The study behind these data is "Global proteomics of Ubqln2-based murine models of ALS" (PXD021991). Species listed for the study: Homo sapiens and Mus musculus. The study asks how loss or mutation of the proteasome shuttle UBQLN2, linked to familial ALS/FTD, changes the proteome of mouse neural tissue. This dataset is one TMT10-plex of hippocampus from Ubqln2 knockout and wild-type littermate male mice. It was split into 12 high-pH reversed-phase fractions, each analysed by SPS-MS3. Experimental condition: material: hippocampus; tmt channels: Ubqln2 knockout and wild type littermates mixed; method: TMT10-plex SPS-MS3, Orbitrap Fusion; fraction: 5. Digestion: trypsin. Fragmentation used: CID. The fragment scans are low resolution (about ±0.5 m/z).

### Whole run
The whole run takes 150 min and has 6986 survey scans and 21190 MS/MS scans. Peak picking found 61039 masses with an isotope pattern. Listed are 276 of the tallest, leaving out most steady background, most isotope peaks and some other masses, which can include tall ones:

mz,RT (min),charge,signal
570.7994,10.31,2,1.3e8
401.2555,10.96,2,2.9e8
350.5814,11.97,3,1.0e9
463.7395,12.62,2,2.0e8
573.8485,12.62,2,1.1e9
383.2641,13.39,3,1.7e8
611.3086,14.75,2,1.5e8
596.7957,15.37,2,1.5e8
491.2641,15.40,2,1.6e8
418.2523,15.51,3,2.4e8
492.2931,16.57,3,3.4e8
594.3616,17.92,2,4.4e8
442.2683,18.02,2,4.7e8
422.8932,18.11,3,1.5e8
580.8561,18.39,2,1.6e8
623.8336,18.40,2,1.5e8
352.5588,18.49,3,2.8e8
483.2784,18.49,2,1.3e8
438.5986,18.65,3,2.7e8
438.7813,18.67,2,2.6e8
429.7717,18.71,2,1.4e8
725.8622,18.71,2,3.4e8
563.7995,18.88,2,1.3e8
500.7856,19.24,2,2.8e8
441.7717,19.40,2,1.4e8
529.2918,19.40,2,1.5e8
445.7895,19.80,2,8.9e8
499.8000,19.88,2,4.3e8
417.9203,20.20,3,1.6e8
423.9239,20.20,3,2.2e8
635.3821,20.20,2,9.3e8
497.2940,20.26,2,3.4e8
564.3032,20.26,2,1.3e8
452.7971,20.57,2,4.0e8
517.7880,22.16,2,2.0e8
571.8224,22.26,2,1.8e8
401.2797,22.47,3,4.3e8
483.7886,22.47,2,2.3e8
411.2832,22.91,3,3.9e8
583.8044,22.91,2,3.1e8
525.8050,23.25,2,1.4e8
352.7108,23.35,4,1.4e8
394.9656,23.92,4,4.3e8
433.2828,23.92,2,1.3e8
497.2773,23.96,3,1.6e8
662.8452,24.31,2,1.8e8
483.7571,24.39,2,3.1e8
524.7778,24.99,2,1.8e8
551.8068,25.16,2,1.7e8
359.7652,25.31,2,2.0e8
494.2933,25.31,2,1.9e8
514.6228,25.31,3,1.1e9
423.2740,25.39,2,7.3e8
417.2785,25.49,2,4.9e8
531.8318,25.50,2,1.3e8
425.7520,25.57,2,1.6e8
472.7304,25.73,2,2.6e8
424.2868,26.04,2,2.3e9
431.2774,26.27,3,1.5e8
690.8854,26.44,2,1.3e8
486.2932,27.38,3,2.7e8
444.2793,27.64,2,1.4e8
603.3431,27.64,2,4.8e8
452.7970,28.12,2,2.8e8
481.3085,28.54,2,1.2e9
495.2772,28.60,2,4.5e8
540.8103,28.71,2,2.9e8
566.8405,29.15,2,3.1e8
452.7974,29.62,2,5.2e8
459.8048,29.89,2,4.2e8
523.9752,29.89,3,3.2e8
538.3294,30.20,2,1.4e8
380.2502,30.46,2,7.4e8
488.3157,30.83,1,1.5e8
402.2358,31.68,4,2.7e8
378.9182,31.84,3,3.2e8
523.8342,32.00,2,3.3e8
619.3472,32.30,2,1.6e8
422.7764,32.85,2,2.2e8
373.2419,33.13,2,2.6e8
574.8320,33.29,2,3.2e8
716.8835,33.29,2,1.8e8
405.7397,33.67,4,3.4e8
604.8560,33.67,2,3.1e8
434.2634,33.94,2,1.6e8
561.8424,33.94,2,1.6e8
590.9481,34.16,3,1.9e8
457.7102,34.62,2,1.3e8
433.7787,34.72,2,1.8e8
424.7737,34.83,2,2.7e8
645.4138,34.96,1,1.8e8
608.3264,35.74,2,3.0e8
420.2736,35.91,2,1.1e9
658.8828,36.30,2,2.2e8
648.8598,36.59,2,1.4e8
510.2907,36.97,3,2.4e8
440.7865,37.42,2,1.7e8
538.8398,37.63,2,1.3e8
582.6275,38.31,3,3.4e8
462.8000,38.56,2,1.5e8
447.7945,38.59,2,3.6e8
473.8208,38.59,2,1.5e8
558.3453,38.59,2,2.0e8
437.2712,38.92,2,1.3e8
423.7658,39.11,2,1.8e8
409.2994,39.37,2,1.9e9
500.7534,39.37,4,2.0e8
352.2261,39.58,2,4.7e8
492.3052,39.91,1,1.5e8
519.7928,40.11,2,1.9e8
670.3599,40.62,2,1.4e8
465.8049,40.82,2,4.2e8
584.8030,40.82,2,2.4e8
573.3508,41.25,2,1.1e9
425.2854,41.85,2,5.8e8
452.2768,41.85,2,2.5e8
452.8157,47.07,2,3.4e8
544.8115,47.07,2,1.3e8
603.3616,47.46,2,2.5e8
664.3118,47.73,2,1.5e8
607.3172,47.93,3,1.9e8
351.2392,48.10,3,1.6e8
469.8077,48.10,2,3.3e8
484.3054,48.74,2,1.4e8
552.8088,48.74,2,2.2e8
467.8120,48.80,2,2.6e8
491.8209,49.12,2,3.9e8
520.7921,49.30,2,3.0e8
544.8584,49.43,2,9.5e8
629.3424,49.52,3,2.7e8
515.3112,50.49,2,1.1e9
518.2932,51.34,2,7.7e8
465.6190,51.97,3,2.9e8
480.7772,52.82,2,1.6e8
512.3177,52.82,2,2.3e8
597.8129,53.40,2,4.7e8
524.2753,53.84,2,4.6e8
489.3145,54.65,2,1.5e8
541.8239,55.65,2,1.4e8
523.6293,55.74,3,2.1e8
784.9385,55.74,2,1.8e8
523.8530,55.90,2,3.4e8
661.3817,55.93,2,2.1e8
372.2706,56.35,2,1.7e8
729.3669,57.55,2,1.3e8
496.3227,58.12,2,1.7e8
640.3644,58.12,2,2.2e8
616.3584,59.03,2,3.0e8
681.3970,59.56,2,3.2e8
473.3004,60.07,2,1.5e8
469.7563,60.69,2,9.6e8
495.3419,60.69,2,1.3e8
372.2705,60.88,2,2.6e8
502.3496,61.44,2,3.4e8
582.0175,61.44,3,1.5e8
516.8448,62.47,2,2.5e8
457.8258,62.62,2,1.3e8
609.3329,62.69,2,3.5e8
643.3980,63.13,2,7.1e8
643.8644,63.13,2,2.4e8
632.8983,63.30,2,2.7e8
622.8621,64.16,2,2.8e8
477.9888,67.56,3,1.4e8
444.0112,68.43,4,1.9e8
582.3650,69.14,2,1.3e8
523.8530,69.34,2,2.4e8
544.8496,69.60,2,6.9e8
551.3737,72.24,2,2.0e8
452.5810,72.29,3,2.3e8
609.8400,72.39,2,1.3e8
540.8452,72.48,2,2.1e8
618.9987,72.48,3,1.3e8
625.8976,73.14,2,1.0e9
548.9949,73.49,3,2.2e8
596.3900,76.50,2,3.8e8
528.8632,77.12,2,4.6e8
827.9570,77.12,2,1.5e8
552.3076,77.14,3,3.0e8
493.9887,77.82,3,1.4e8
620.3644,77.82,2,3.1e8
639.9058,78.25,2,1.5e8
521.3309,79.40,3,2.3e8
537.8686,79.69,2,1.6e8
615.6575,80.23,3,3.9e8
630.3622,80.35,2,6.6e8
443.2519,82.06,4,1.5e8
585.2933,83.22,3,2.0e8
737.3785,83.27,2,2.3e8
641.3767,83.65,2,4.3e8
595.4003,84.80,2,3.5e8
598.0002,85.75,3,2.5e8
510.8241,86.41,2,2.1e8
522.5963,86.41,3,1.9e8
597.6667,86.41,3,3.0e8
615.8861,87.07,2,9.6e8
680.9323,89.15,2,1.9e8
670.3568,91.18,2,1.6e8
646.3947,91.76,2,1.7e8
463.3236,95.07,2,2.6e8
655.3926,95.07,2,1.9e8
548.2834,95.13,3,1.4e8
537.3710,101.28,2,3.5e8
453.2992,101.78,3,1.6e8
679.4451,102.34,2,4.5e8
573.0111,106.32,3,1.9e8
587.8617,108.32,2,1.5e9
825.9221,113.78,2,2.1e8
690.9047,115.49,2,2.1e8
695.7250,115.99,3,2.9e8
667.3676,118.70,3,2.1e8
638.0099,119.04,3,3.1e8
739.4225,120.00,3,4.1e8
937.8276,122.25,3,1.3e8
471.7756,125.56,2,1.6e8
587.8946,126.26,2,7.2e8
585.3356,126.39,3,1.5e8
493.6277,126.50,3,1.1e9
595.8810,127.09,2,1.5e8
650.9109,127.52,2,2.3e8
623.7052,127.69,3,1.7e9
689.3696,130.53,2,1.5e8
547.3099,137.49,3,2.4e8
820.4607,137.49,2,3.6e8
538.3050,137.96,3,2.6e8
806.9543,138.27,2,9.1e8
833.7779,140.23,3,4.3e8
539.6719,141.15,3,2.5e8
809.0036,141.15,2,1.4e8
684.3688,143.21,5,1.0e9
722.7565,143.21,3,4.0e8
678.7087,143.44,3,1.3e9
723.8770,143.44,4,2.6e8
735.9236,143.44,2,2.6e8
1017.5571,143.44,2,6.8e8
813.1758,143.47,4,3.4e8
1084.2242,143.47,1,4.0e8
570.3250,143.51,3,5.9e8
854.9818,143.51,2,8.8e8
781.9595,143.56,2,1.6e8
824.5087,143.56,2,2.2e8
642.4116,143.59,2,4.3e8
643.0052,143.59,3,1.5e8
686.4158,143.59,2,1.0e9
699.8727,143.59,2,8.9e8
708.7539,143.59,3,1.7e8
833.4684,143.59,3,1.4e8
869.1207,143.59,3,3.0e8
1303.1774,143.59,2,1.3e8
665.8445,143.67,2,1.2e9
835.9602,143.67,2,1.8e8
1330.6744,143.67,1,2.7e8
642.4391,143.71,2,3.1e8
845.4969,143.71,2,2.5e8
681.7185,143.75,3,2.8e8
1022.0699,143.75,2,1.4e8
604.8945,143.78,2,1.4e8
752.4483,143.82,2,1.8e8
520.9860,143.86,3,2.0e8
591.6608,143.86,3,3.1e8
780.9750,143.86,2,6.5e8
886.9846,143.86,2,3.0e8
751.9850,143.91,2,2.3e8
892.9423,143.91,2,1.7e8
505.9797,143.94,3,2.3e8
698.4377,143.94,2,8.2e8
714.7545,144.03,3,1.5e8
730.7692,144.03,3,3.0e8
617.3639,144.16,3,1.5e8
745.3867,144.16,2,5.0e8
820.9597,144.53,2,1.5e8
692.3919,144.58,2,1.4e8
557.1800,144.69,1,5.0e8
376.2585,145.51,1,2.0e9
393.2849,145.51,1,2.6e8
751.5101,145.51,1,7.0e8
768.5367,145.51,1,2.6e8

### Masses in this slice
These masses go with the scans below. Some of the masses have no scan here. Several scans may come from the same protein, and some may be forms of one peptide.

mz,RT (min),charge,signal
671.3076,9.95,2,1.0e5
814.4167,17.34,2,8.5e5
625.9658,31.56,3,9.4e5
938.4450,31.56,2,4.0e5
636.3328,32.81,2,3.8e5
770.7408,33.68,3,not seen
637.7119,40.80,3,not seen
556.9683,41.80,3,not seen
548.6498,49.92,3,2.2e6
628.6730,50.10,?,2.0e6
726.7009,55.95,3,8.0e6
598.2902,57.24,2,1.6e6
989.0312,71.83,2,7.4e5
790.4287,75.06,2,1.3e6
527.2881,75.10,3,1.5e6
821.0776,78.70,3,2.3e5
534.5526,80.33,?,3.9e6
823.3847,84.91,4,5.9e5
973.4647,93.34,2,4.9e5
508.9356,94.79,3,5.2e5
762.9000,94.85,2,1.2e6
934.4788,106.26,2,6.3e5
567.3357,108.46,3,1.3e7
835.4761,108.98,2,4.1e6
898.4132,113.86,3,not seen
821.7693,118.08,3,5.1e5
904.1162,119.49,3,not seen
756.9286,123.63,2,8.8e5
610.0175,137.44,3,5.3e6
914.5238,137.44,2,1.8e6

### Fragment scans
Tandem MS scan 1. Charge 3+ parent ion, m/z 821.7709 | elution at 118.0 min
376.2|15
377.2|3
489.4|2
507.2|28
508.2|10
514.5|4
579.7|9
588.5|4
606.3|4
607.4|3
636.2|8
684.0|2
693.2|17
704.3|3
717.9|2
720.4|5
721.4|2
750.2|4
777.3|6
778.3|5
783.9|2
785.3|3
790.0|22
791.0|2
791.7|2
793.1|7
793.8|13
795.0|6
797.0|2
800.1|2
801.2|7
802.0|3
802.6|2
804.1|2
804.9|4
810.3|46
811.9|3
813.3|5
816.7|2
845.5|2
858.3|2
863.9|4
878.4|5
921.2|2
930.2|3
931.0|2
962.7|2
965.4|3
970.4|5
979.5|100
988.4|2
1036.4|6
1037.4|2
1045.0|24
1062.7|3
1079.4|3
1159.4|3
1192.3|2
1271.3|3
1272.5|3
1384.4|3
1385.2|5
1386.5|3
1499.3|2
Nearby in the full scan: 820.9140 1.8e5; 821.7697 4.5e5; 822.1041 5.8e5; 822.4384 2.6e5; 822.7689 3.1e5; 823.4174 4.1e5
Annotation: b18++ = 979.5, y14++ = 810.3, y2 = 507.2, b19++ = 1045.0, b12++ = 693.2, y1 = 376.2, b14++ = 793.8, y2 iso1 = 508.2, b10++ = 579.7, b11++ = 636.2, y5 = 777.3, y6 = 878.4, y4 = 720.4, y3 = 606.3, y1 iso1 = 377.2, y7 = 965.4, y8 = 1079.4, y4 iso1 = 721.4, b8 = 988.4
Call: (tmt)-GNENAEGSGLLLNSTGNVMK(tmt) (confidence 0.99)

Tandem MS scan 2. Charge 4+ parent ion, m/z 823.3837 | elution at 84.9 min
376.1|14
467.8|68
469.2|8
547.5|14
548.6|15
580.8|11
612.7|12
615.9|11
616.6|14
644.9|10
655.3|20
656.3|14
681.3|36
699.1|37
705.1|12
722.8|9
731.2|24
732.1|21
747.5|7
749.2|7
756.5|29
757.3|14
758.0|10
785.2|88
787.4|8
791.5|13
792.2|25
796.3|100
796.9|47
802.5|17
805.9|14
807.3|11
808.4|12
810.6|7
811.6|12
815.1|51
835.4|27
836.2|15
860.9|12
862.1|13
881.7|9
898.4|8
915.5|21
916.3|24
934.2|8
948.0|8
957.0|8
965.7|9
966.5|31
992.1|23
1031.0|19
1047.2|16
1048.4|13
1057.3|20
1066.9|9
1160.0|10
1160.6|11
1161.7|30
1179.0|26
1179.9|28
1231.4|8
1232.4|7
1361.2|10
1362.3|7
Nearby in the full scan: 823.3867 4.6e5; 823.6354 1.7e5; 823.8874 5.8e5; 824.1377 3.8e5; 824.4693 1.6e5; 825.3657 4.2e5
Annotation: y12++ = 785.2, y6++ = 467.8, y10++ = 699.1, y11++ = 756.5, y13++ = 835.4, b19++ = 1179.0, y14++ or b6-NH3 = 915.5, b12-H2O++ = 802.5, y1 = 376.1, b13++ = 862.1, b12++ = 811.6, b8 = 1160.6, b9 = 1231.4, y19+++ = 787.4, b15++ = 948.0, b9 iso1 = 1232.4
Call: (tmt)-EAVNEC(cam)DIAETC(cam)TGDSSQC(cam)PPNLHK(tmt) (confidence 0.99)

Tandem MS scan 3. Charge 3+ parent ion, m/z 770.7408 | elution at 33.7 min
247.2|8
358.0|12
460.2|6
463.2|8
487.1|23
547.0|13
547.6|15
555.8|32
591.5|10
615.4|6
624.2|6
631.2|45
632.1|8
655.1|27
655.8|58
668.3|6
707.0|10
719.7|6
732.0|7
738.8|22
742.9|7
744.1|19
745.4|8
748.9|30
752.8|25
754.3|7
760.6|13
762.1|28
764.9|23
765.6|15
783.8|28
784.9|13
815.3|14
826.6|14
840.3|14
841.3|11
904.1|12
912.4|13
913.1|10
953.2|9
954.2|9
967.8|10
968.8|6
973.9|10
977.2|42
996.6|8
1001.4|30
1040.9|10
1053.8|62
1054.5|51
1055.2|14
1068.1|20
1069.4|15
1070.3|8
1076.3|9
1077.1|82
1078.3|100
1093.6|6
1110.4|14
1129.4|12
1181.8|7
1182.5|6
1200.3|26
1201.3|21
Annotation: y11++ = 655.8, y4 = 631.2, y17++ = 977.2, y8++ = 555.8, b7 = 1001.4, y14++ = 783.8, b10 = 1200.3, b2 = 487.1, prec-H2O+++ = 764.9, b10 iso1 = 1201.3, b4 = 744.1, b14++ = 840.3, y8 = 1110.4, b5 = 815.3, y16++ = 912.4, b9 = 1129.4, b1 = 358.0, b17++ or y17-H2O++ = 967.8, y9++ or b10-H2O++ = 591.5, y4 iso1 = 632.1, y8-NH3 = 1093.6, y12++ = 719.7, b10-H2O = 1182.5
Call: (tmt)-QEQEAGEGAAPPREPSAK(tmt) (confidence 0.99)

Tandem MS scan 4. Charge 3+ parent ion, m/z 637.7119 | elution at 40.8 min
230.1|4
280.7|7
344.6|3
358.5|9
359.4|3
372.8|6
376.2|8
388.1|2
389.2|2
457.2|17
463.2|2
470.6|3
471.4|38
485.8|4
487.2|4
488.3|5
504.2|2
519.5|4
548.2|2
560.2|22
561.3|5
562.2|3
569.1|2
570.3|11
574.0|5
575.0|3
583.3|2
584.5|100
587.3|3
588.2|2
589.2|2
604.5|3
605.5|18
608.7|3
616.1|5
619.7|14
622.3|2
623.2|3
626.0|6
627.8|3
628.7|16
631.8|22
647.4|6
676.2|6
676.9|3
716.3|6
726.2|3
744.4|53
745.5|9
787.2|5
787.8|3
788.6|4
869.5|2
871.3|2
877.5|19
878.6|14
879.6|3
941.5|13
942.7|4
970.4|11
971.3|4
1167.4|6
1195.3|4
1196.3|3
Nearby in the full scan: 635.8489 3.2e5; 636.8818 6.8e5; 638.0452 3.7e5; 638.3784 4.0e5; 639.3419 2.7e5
Annotation: b6++ = 584.5, y5 = 744.4, b4++ = 471.4, prec-H2O+++ = 631.8, y3 = 560.2, b4 = 941.5, y7 = 970.4, b2++ = 358.5, y5 iso1 = 745.5, y1 = 376.2, y4 = 647.4, y5++ = 372.8, y3 iso1 = 561.3, y7 iso1 = 971.3, y7++ = 485.8, b4 iso1 = 942.7, b1 = 587.3, y2 = 463.2
Call: (tmt)-K(tmt)EPQPEPSPSK(tmt) (confidence 0.99)

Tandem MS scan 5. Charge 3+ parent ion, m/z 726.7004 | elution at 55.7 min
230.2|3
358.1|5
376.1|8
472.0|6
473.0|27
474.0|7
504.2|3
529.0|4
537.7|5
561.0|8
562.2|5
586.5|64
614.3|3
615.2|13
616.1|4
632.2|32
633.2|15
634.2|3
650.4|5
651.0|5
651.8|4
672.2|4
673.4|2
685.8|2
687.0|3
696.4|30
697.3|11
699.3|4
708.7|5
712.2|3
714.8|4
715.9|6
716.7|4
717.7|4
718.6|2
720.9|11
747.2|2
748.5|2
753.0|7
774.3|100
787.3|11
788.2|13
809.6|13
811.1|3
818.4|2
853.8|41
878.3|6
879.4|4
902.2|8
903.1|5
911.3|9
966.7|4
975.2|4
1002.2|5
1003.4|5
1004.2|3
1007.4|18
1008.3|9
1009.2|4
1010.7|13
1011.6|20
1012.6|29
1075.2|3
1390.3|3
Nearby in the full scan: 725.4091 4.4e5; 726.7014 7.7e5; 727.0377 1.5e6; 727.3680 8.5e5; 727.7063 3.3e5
Annotation: b11++ = 774.3, b8++ = 586.5, y12++ = 853.8, y3 = 632.2, y9++ = 696.4, b2 = 473.0, y6 = 1007.4, y3 iso1 = 633.2, y3-NH3 = 615.2, prec-H2O+++ = 720.9, b5 = 787.3, y13++ = 911.3, y6 iso1 = 1008.3, y1 = 376.1, b2 iso1 = 474.0, y5 = 878.3, y3-NH3 iso1 = 616.1, y5 iso1 = 879.4, b4 = 672.2, y3-H2O = 614.3, y4 = 747.2
Call: (tmt)-QDAQDRLDEMDQQK(tmt) (confidence 0.99)

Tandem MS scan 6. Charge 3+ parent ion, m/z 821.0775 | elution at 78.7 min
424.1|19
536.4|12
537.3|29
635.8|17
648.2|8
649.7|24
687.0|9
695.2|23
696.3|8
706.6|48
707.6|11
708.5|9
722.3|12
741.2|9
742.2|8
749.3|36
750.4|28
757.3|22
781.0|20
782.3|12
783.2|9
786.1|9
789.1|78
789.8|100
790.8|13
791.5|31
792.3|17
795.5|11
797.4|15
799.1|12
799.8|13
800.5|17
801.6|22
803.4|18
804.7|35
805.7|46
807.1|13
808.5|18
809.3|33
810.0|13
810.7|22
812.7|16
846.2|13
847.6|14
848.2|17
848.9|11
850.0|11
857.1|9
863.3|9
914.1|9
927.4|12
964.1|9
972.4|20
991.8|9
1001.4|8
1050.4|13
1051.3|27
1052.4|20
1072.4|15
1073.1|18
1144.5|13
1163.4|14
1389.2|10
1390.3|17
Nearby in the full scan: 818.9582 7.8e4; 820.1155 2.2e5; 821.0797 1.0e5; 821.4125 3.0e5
Annotation: b7 = 789.1, b13++ = 706.6, y7 = 749.3, b15-H2O++ = 791.5, b12++ = 649.7, y13++ = 695.2, b2 = 424.1, y15++ = 808.5, b15++ = 800.5, b10 = 1072.4, y11 = 1163.4, y10 = 1050.4, b8 = 846.2, y18++ = 914.1, b16++ = 857.1, y6 = 648.2
Call: (tmt)-HGGPGPGGPEPELSTITEGSEAR (confidence 0.99)

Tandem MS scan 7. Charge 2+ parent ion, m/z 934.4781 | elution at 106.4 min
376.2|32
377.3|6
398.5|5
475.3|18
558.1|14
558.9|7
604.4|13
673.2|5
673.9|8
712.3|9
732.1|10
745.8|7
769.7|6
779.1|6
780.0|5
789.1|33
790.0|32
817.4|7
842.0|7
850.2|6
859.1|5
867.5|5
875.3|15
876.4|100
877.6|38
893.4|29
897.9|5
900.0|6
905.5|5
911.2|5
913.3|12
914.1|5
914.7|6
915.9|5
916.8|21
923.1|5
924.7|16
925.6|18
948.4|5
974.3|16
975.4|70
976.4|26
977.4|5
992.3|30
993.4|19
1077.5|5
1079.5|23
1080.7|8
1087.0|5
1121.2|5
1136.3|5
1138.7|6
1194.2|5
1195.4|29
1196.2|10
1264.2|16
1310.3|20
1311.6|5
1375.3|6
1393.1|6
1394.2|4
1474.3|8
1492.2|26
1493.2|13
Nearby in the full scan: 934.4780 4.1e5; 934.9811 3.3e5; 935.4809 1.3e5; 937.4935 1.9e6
Annotation: y6 = 876.4, y7 = 975.4, y5 = 789.1, y1 = 376.2, b9 = 992.3, y9 = 1195.4, b8 = 893.4, y7 iso1 = 976.4, b10 = 1079.5, y10 = 1310.3, b9 iso1 = 993.4, prec-H2O++ = 925.6, y2 = 475.3, b12 = 1264.2, b9-H2O = 974.3, b8-H2O = 875.3, b5 = 558.1, y3 = 604.4, y4 = 732.1, y9 iso1 = 1196.2, y11++ or b7-H2O = 712.3, b10 iso1 = 1080.7, y1 iso1 = 377.3, y12++ = 769.7, b6 = 673.2, b11 = 1136.3
Call: TDLDLDGYVSGQEVK(tmt) (confidence 0.99)

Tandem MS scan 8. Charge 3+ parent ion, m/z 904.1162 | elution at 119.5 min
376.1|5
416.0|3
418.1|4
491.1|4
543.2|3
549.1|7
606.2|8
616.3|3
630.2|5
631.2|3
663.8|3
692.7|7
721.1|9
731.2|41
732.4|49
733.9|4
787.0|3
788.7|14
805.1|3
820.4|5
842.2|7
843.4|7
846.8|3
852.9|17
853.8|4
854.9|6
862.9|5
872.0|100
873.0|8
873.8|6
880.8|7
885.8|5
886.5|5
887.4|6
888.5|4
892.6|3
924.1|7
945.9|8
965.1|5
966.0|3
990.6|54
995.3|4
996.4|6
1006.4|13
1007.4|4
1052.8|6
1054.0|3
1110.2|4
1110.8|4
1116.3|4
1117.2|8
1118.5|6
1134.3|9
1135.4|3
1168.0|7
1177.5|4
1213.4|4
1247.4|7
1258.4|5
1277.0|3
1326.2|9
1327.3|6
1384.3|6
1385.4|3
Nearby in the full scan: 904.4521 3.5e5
Annotation: y14++ = 990.6, b11++ = 732.4, b5 = 731.2, b13++ = 852.9, b12++ = 788.7, y6 = 1006.4, y4 = 721.1, y7 = 1134.3, y3 = 606.2, b14++ = 945.9, b18++ = 1168.0, y8 = 1247.4, y9++ = 692.7, b16++ = 1052.8, y1 = 376.1, b9 = 1213.4, b15++ = 995.3, y2 = 491.1, y6 iso1 = 1007.4, y7-H2O = 1116.3, b4 = 616.3, y7 iso1 = 1135.4, b2 = 416.0
Call: (tmt)-ADAEDPQEQIHIQWVDDDK(tmt) (confidence 0.99)

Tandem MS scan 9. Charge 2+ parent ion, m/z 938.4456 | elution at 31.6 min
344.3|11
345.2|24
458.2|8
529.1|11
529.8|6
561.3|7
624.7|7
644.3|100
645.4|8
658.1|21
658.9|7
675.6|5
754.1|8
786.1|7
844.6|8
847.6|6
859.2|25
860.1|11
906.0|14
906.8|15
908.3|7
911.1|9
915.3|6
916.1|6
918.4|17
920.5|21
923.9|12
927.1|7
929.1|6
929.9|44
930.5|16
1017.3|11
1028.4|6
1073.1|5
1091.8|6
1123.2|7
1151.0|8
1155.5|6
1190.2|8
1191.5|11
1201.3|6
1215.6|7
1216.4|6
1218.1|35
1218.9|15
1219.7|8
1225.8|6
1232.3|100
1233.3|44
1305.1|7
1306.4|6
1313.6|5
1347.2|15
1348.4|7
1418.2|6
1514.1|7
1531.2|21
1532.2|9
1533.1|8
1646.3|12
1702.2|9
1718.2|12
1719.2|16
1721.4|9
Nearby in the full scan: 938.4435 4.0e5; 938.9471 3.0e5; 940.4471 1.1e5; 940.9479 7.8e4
Annotation: b5 = 644.3, y11 = 1232.3, y11 iso1 = 1233.3, b10 = 1218.1, y8 = 859.2, y3 = 345.2, y6 = 658.1, b7 = 918.4, b10 iso1 = 1218.9, y12 = 1347.2, b4 = 529.1, y8 iso1 = 860.1, b1 = 344.3, b8 = 1017.3, b5 iso1 = 645.4, y7-H2O = 754.1, b3 = 458.2, y5 = 561.3, y6 iso1 = 658.9, b10-NH3 = 1201.3
Call: (tmt)-NGGADNC(cam)VSNPSEGIR (confidence 0.99)

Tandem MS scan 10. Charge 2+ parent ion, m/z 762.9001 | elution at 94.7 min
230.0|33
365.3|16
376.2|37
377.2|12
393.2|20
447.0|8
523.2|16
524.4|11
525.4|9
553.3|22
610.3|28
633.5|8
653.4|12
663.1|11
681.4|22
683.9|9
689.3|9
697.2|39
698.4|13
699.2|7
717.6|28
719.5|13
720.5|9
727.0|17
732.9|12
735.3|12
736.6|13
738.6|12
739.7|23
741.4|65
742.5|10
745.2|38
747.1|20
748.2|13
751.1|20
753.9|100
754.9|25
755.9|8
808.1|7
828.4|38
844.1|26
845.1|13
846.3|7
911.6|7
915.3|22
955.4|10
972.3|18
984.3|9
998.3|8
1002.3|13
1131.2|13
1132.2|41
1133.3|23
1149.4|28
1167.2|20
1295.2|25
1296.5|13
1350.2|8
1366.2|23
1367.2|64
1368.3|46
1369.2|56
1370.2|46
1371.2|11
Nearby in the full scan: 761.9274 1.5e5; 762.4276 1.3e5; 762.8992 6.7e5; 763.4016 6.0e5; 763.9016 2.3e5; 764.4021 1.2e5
Annotation: prec-H2O++ = 753.9, y7 = 1132.2, y4 = 697.2, b4 = 828.4, y1 = 376.2, b7 = 1149.4, y3 = 610.3, y5 = 844.1, y7 iso1 = 1133.3, b2 = 553.3, b3 = 681.4, b5 = 915.3, b1 = 393.2, y6 = 972.3, y2 = 523.2, y5 iso1 = 845.1, b6 = 1002.3, y4 iso1 = 698.4, y1 iso1 = 377.2, b3-H2O = 663.1, y6-NH3 = 955.4, b6-H2O = 984.3
Call: (tmt)-YC(cam)QFSSFK(tmt) (confidence 0.99)

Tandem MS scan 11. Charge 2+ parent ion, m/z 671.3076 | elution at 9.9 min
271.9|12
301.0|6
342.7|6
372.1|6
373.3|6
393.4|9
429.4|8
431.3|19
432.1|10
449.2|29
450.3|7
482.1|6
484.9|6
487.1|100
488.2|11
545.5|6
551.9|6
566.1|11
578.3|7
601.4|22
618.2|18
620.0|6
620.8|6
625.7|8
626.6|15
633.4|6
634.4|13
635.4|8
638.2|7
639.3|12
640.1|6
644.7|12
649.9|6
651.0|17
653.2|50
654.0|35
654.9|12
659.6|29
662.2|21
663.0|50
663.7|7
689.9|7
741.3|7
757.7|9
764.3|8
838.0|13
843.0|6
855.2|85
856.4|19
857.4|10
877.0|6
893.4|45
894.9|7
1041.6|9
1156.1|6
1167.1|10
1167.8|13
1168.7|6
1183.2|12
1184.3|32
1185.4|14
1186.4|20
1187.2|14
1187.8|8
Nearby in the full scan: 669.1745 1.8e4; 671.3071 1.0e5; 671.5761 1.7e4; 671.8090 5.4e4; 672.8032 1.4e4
Annotation: b3 = 487.1, y6 = 855.2, b6 = 893.4, y3 = 449.2, b4 = 601.4, prec-H2O++ = 662.2, y3-H2O = 431.3, y6 iso1 = 856.4, b3 iso1 = 488.2, y8 = 1041.6, b5 = 764.3, y5 = 741.3, y4 = 578.3, y3 iso1 = 450.3, b2 = 372.1, b1 = 301.0
Call: (tmt)-AADNYEC(cam)NR (confidence 0.99)

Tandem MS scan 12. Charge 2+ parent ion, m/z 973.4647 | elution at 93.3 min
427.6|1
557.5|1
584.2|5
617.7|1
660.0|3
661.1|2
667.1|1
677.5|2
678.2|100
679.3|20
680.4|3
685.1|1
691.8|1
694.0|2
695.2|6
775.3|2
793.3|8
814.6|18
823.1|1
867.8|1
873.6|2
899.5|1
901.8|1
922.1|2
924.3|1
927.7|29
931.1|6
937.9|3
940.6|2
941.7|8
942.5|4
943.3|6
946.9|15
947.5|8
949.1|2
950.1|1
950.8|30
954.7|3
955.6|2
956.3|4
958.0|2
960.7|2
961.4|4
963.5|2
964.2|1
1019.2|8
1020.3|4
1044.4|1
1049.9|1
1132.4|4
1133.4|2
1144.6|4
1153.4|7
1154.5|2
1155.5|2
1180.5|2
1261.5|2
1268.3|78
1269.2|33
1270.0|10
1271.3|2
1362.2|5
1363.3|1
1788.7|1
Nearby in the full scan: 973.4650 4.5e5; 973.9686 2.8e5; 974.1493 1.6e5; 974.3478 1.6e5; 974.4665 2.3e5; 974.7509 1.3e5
Annotation: y6 = 678.2, b10 = 1268.3, b10 iso1 = 1269.2, b7 = 927.7, y6 iso1 = 679.3, y7 = 793.3, y9 = 1019.2, b9 = 1153.4, b4 = 584.2, y10 = 1132.4, y9 iso1 = 1020.3, y11 = 1261.5, b9 iso1 = 1154.5, y10 iso1 = 1133.4
Call: (tmt)-GPAETELPEDPSMMGR (confidence 0.90)

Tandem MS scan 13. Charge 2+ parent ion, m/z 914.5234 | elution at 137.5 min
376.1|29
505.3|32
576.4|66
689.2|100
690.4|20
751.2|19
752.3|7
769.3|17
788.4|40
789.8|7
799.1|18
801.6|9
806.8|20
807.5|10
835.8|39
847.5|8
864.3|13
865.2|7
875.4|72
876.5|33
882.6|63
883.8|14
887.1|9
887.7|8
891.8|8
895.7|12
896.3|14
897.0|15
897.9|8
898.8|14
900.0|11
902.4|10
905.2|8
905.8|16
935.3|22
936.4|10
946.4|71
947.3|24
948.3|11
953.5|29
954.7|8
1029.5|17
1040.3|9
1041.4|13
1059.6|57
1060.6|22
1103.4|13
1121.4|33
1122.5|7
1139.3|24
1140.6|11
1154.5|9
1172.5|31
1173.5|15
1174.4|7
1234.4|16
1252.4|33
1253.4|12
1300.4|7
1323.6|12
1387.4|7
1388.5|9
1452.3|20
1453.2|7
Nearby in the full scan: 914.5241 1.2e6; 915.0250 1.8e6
Annotation: y4 = 689.2, y6 = 875.4, y7 = 946.4, y3 = 576.4, b9 = 882.6, y8 = 1059.6, y5 = 788.4, y14++ = 835.8, y6 iso1 = 876.5, b12-H2O = 1121.4, b13 = 1252.4, y2 = 505.3, y9 = 1172.5, b10 = 953.5, y1 = 376.1, y7 iso1 = 947.3, b12 = 1139.3, b10-H2O = 935.3, y8 iso1 = 1060.6, y4 iso1 = 690.4, b8-H2O = 751.2, b8 = 769.3, b13-H2O = 1234.4, y9 iso1 = 1173.5, b9 iso1 = 883.8, b9-H2O = 864.3, b14 = 1323.6, b13 iso1 = 1253.4, y9-H2O = 1154.5, b11 = 1040.3, b10 iso1 = 954.7, b9-H2O iso1 = 865.2
Call: SAGPQSQLLASVIAEK(tmt) (confidence 0.99)

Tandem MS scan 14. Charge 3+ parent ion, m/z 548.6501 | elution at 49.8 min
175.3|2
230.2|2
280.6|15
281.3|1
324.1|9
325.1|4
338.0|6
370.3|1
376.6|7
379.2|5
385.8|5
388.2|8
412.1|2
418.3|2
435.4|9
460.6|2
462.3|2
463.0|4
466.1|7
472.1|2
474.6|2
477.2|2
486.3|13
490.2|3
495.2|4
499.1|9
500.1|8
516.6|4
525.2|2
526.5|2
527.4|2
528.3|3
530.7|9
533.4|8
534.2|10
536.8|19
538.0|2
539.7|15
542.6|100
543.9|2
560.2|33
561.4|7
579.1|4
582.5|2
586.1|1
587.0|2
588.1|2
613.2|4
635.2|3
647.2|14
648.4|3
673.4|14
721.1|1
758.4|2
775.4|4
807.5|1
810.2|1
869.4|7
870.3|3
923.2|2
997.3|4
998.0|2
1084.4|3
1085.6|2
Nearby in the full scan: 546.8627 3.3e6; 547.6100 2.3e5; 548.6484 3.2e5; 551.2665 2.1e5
Annotation: y3 = 560.2, y3++ = 280.6, b5 = 673.4, y4 = 647.2, y7++ = 486.3, b9-H2O++ or b9-NH3++ = 534.2, b8++ = 499.1, b7++ = 435.4, y4++ = 324.1, y5++ = 388.2, b6-H2O++ = 376.6, b7 = 869.4, b6++ = 385.8, y2 = 463.0, y5 = 775.4, b8 = 997.3, y4 iso1 = 648.4, b7 iso1 = 870.3, b9 = 1084.4, b8-H2O++ = 490.2
Call: (tmt)-STPASPVQSPSK(tmt) (confidence 0.99)

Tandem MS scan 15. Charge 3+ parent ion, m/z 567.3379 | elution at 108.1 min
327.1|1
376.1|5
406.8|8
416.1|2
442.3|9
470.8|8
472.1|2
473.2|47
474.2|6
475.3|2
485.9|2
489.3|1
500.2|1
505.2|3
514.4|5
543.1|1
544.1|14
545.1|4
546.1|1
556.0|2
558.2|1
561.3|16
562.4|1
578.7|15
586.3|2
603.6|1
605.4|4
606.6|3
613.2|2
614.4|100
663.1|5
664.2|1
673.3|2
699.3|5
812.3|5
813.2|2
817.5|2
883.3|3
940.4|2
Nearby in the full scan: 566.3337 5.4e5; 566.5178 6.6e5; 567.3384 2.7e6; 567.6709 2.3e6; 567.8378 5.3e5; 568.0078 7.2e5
Annotation: y10++ or b11++ = 614.4, y2 = 473.2, prec-H2O+++ = 561.3, b10++ = 578.7, y3 = 544.1, b7++ = 442.3, b6++ = 406.8, b8++ = 470.8, y2 iso1 = 474.2, b6 = 812.3, y1 = 376.1, b5 = 699.3, y3 iso1 = 545.1, b7 = 883.3, b9-H2O++ = 505.2, b6 iso1 = 813.2, b8 = 940.4
Call: (tmt)-DGALLIAGSEAPK(tmt) (confidence 0.99)

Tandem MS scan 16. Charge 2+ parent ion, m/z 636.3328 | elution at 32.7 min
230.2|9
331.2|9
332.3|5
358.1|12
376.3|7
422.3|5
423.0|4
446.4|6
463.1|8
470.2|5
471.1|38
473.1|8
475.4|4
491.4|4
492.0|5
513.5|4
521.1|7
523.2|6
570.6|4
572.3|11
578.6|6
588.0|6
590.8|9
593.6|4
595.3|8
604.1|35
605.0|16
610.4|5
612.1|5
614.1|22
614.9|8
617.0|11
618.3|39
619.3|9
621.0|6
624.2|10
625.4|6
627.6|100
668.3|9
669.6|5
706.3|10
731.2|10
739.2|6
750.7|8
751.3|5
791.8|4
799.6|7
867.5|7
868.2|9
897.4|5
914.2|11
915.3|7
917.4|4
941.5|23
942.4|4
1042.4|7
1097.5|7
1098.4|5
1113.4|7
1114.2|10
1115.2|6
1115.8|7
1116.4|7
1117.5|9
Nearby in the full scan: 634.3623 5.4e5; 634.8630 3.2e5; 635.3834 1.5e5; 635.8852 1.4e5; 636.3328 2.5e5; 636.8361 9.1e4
Annotation: prec-H2O++ = 627.6, y5 = 604.1, y5 iso1 = 605.0, b1 = 358.1, y7 = 914.2, b3 = 668.3, b7 = 1097.5, b5 = 867.5, y7 iso1 = 915.3, b2 = 521.1, b4 = 739.2, b7 iso1 = 1098.4, y6 = 751.3
Call: (tmt)-QYFAQTER (confidence 0.98)

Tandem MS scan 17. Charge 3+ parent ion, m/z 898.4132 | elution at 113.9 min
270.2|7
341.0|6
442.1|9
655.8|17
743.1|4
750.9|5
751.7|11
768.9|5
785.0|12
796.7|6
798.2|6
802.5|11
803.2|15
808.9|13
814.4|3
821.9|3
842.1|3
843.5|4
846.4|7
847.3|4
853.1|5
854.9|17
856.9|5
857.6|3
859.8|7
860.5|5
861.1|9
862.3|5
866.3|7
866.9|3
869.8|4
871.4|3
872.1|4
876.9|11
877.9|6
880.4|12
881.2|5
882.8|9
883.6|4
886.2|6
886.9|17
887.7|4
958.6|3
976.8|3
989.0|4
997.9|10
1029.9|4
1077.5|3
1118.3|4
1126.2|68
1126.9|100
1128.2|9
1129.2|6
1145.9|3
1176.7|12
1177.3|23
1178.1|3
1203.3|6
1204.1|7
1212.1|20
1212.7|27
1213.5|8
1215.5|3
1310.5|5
Annotation: y21++ = 1126.9, y23++ = 1212.7, y22++ = 1177.3, y11++ = 655.8, y23+++ = 808.9, y21+++ = 751.7, y16++ = 876.9, y19++ = 997.9, b5 = 442.1, y25+++ = 861.1, b9-H2O = 866.3, b3 = 270.2, b4 = 341.0, y11 = 1310.5
Call: (ac)-AGVATPC(cam)ANGC(cam)GPGAPSEAEVLHLC(cam)R (confidence 0.90)

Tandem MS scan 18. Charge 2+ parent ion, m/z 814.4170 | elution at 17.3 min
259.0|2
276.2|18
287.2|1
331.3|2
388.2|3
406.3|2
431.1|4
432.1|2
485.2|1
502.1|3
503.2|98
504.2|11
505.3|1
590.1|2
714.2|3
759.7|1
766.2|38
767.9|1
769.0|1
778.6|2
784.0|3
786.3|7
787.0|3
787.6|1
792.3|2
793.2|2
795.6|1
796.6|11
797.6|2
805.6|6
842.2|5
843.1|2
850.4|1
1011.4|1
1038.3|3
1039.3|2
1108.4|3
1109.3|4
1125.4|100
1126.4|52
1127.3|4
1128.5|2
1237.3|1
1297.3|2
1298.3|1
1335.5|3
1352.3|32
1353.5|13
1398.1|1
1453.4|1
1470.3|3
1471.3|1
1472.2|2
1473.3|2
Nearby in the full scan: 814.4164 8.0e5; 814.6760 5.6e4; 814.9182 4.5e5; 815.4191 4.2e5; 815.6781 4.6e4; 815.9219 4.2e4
Annotation: y10 = 1125.4, b3 = 503.2, y10 iso1 = 1126.4, b11 = 1352.3, y2 = 276.2, b11 iso1 = 1353.5, b3 iso1 = 504.2, y7 = 786.3, b6 = 842.2, b9 = 1109.3, b5 = 714.2, b8 = 1038.3, y4-NH3 = 502.1, b11-NH3 = 1335.5, y10-NH3 = 1108.4, b2 = 388.2, b1 = 331.3, b6 iso1 = 843.1, b8 iso1 = 1039.3, y5 = 590.1
Call: (tmt)-TGDPNQPVAQDTR (confidence 0.99)

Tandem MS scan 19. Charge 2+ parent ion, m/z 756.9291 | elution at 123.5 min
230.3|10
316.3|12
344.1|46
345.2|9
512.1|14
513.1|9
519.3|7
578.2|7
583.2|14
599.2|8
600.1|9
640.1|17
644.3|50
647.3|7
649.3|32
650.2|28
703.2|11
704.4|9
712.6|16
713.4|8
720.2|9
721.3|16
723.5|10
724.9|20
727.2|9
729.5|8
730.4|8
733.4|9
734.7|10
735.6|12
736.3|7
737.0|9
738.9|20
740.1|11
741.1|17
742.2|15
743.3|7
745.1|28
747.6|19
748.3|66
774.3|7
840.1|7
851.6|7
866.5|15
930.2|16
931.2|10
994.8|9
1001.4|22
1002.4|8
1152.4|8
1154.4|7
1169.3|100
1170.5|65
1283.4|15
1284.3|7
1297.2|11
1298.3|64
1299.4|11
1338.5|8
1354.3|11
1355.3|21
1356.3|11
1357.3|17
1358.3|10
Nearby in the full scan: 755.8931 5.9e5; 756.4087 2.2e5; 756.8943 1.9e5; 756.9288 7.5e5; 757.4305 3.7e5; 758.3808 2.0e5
Annotation: y11 = 1169.3, y11 iso1 = 1170.5, b1 = 344.1, y9 = 1001.4, prec-H2O++ = 747.6, b5 = 640.1, y8 = 930.2, b7 = 866.5, b4 = 583.2, b3 = 512.1, a1 = 316.3, y8 iso1 = 931.2, y9 iso1 = 1002.4, b11 = 1338.5, b6-NH3 = 736.3, y5 = 647.3, y4 = 519.3
Call: (tmt)-NPAAGLIQSAWR (confidence 0.99)

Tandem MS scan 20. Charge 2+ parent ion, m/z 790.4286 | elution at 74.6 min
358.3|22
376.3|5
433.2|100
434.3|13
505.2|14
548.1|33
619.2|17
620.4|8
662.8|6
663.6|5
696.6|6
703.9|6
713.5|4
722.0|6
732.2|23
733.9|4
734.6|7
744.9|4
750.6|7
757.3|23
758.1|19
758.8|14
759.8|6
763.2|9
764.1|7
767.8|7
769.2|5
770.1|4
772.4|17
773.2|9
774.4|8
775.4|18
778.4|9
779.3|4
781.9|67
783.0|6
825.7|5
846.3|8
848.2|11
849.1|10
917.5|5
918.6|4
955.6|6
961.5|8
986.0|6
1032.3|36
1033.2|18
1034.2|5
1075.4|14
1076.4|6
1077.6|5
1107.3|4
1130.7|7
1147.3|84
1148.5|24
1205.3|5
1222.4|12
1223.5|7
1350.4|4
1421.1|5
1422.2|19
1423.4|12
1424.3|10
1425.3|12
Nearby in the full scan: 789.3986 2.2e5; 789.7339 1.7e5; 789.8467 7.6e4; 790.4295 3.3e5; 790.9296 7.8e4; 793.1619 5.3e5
Annotation: y2 = 433.2, b8 = 1147.3, b7 = 1032.3, y3 = 548.1, b8 iso1 = 1148.5, b4 = 732.2, b7 iso1 = 1033.2, b3 = 619.2, b2 = 505.2, y8 = 1075.4, y2 iso1 = 434.3, y9 = 1222.4, y6 = 848.2, b5 = 846.3, b3 iso1 = 620.4, y7 = 961.5, y9 iso1 = 1223.5, y8 iso1 = 1076.4
Call: (tmt)-QFNINADDGK(tmt) (confidence 0.99)

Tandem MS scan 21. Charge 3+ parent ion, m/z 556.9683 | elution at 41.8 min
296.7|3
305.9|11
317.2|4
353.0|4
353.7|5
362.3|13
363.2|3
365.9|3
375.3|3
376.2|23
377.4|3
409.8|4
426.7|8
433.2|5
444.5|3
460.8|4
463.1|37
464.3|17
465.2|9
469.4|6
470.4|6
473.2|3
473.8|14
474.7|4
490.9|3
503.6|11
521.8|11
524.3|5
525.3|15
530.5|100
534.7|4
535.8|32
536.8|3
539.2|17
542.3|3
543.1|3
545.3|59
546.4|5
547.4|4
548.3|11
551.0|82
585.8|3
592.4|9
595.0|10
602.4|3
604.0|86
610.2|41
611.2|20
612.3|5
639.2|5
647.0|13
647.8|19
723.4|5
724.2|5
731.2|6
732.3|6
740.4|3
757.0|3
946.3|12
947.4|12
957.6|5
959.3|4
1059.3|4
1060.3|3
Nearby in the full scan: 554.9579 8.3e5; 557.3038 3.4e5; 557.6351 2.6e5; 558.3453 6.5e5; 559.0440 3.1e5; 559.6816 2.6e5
Annotation: b8++ = 530.5, b9++ = 604.0, prec-H2O+++ = 551.0, y3 = 610.2, y2 = 463.1, y1 = 376.2, y3 iso1 = 611.2, b10++ = 647.8, y7-H2O++ = 525.3, b7++ = 473.8, y4++ = 362.3, b7 = 946.3, y3++ = 305.9, b9-H2O++ = 595.0, b5 = 731.2, y4 = 723.4, b8 = 1059.3, b1 = 317.2, y1 iso1 = 377.4, b4 = 602.4, a3 = 473.2
Call: (tmt)-SPSTESQLM(ox)SK(tmt) (confidence 0.99)

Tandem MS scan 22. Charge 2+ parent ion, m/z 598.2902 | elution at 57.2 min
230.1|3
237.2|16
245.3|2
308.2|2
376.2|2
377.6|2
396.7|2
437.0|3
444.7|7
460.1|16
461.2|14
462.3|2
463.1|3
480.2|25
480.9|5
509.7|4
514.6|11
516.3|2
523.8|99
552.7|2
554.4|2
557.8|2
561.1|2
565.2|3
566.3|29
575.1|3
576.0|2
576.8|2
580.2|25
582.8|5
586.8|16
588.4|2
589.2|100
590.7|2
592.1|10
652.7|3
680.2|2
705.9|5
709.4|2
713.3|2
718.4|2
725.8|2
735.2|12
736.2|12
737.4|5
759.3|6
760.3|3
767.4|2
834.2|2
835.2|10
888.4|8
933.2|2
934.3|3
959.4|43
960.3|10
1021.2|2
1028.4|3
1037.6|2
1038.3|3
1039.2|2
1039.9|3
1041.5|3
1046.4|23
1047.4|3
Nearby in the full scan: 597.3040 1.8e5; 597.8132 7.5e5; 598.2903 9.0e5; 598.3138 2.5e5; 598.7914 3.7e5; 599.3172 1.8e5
Annotation: prec-H2O++ = 589.2, b7 = 959.4, y5 = 566.3, b8 = 1046.4, y2 = 237.2, b7 iso1 = 960.3, y8-H2O = 835.2, b6 = 888.4, b5 = 759.3, b8-H2O = 1028.4, b8 iso1 = 1047.4, y4 = 437.0, b5 iso1 = 760.3, y3 = 308.2
Call: (tmt)-LAESEEASM (confidence 0.95)

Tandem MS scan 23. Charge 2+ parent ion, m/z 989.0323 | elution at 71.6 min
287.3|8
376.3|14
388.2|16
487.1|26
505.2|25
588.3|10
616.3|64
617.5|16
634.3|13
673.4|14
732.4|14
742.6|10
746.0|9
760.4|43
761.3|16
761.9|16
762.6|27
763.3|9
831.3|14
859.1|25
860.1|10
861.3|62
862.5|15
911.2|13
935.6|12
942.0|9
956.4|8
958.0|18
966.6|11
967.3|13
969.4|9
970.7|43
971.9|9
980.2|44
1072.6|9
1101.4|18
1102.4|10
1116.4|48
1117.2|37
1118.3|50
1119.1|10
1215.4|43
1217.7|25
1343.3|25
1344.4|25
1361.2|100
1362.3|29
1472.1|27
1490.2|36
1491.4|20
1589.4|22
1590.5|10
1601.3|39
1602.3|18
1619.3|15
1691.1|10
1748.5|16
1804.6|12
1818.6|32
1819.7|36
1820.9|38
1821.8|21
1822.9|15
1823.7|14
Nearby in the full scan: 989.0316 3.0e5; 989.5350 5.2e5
Annotation: y10 = 1361.2, b4 = 616.3, y5 = 861.3, y7 = 1118.3, b9 = 1116.4, prec-H2O++ = 980.2, b10 = 1215.4, b6 = 760.4, b9 iso1 = 1117.2, y10 iso1 = 1362.3, b3 = 487.1, b7 = 859.1, y8 = 1217.7, y2 = 505.2, y12 = 1589.4, y7-NH3 = 1101.4, b6 iso1 = 761.3, b4 iso1 = 617.5, b2 = 388.2, y5 iso1 = 862.5, b5 = 673.4, y1 = 376.3, a6 = 732.4, a7 = 831.3, y3 = 634.3, y7 iso1 = 1119.1, a4 = 588.3, y12 iso1 = 1590.5, b7 iso1 = 860.1, y7-NH3 iso1 = 1102.4, y11++ = 746.0, b8-H2O = 969.4, b1 = 287.3
Call: (tmt)-GTVEGSVQEVQEEK(tmt) (confidence 0.99)

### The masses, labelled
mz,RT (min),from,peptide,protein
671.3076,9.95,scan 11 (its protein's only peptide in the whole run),(tmt)-AADNYEC(cam)NR,Lypd6 (rests on one peptide)
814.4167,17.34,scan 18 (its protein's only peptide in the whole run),(tmt)-TGDPNQPVAQDTR,Nlgn4l (rests on one peptide)
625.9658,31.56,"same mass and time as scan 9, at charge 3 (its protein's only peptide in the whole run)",(tmt)-NGGADNC(cam)VSNPSEGIR,Grid1 (rests on one peptide)
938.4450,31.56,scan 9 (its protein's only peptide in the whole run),(tmt)-NGGADNC(cam)VSNPSEGIR,Grid1 (rests on one peptide)
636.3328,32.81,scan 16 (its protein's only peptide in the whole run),(tmt)-QYFAQTER,Gemin8 (rests on one peptide)
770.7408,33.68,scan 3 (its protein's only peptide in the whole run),(tmt)-QEQEAGEGAAPPREPSAK(tmt),Fbxo31 (rests on one peptide)
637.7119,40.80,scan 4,(tmt)-K(tmt)EPQPEPSPSK(tmt),Kcnq2
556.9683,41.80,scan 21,(tmt)-SPSTESQLM(ox)SK(tmt),Add2
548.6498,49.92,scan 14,(tmt)-STPASPVQSPSK(tmt),Add2
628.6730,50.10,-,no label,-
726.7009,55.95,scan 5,(tmt)-QDAQDRLDEMDQQK(tmt),Eps15l1
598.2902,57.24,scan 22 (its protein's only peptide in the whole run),(tmt)-LAESEEASM,Psmd10 (rests on one peptide)
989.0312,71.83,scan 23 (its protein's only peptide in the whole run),(tmt)-GTVEGSVQEVQEEK(tmt),Phf24 (rests on one peptide)
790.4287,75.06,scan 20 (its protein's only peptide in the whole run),(tmt)-QFNINADDGK(tmt),Cdh8 (rests on one peptide)
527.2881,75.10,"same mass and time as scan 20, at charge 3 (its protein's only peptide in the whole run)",(tmt)-QFNINADDGK(tmt),Cdh8 (rests on one peptide)
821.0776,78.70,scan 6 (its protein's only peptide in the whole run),(tmt)-HGGPGPGGPEPELSTITEGSEAR,Ppp1r13l (rests on one peptide)
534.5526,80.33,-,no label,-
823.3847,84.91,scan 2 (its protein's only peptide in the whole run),(tmt)-EAVNEC(cam)DIAETC(cam)TGDSSQC(cam)PPNLHK(tmt),Adam11 (rests on one peptide)
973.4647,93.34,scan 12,(tmt)-GPAETELPEDPSMMGR,Kcnq2 (or a close relative)
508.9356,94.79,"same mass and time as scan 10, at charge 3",(tmt)-YC(cam)QFSSFK(tmt),Dkk3
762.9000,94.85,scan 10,(tmt)-YC(cam)QFSSFK(tmt),Dkk3
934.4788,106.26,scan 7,TDLDLDGYVSGQEVK(tmt),Eps15l1
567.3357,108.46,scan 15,(tmt)-DGALLIAGSEAPK(tmt),Kcnq2 (or a close relative)
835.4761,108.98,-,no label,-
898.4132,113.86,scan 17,(ac)-AGVATPC(cam)ANGC(cam)GPGAPSEAEVLHLC(cam)R,Plcg1
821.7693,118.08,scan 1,(tmt)-GNENAEGSGLLLNSTGNVMK(tmt),Zfyve9
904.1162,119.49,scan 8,(tmt)-ADAEDPQEQIHIQWVDDDK(tmt),Zfyve9
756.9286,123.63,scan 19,(tmt)-NPAAGLIQSAWR,Kcnq2 (or a close relative)
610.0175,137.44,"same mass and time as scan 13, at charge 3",SAGPQSQLLASVIAEK(tmt),Add2
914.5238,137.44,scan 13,SAGPQSQLLASVIAEK(tmt),Add2

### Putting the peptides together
- Scans 1 and 8: 2 peptides of Zinc finger FYVE domain-containing protein (Zfyve9, A2A8R0). These scans cover residues 497-516 and 1227-1245 of its 1397 residues.
- Scans 4, 12, 15 and 19: 4 peptides of Isoform 12 of Potassium voltage-gated channel subfamily KQT member 2 (Kcnq2, Q9Z351-12). These scans cover residues 37-49, 334-345, 407-417 and 608-623 of its 870 residues. 3 of the peptides could also come from a close relative.
- Scans 5 and 7: 2 peptides of Epidermal growth factor receptor substrate 15-like 1 (Eps15l1, Q60902). These scans cover residues 284-298 and 441-454 of its 907 residues.
- Scans 13, 14 and 21: 3 peptides of Beta-adducin (Add2, Q9QYB8). These scans cover residues 512-527, 530-540 and 598-609 of its 725 residues.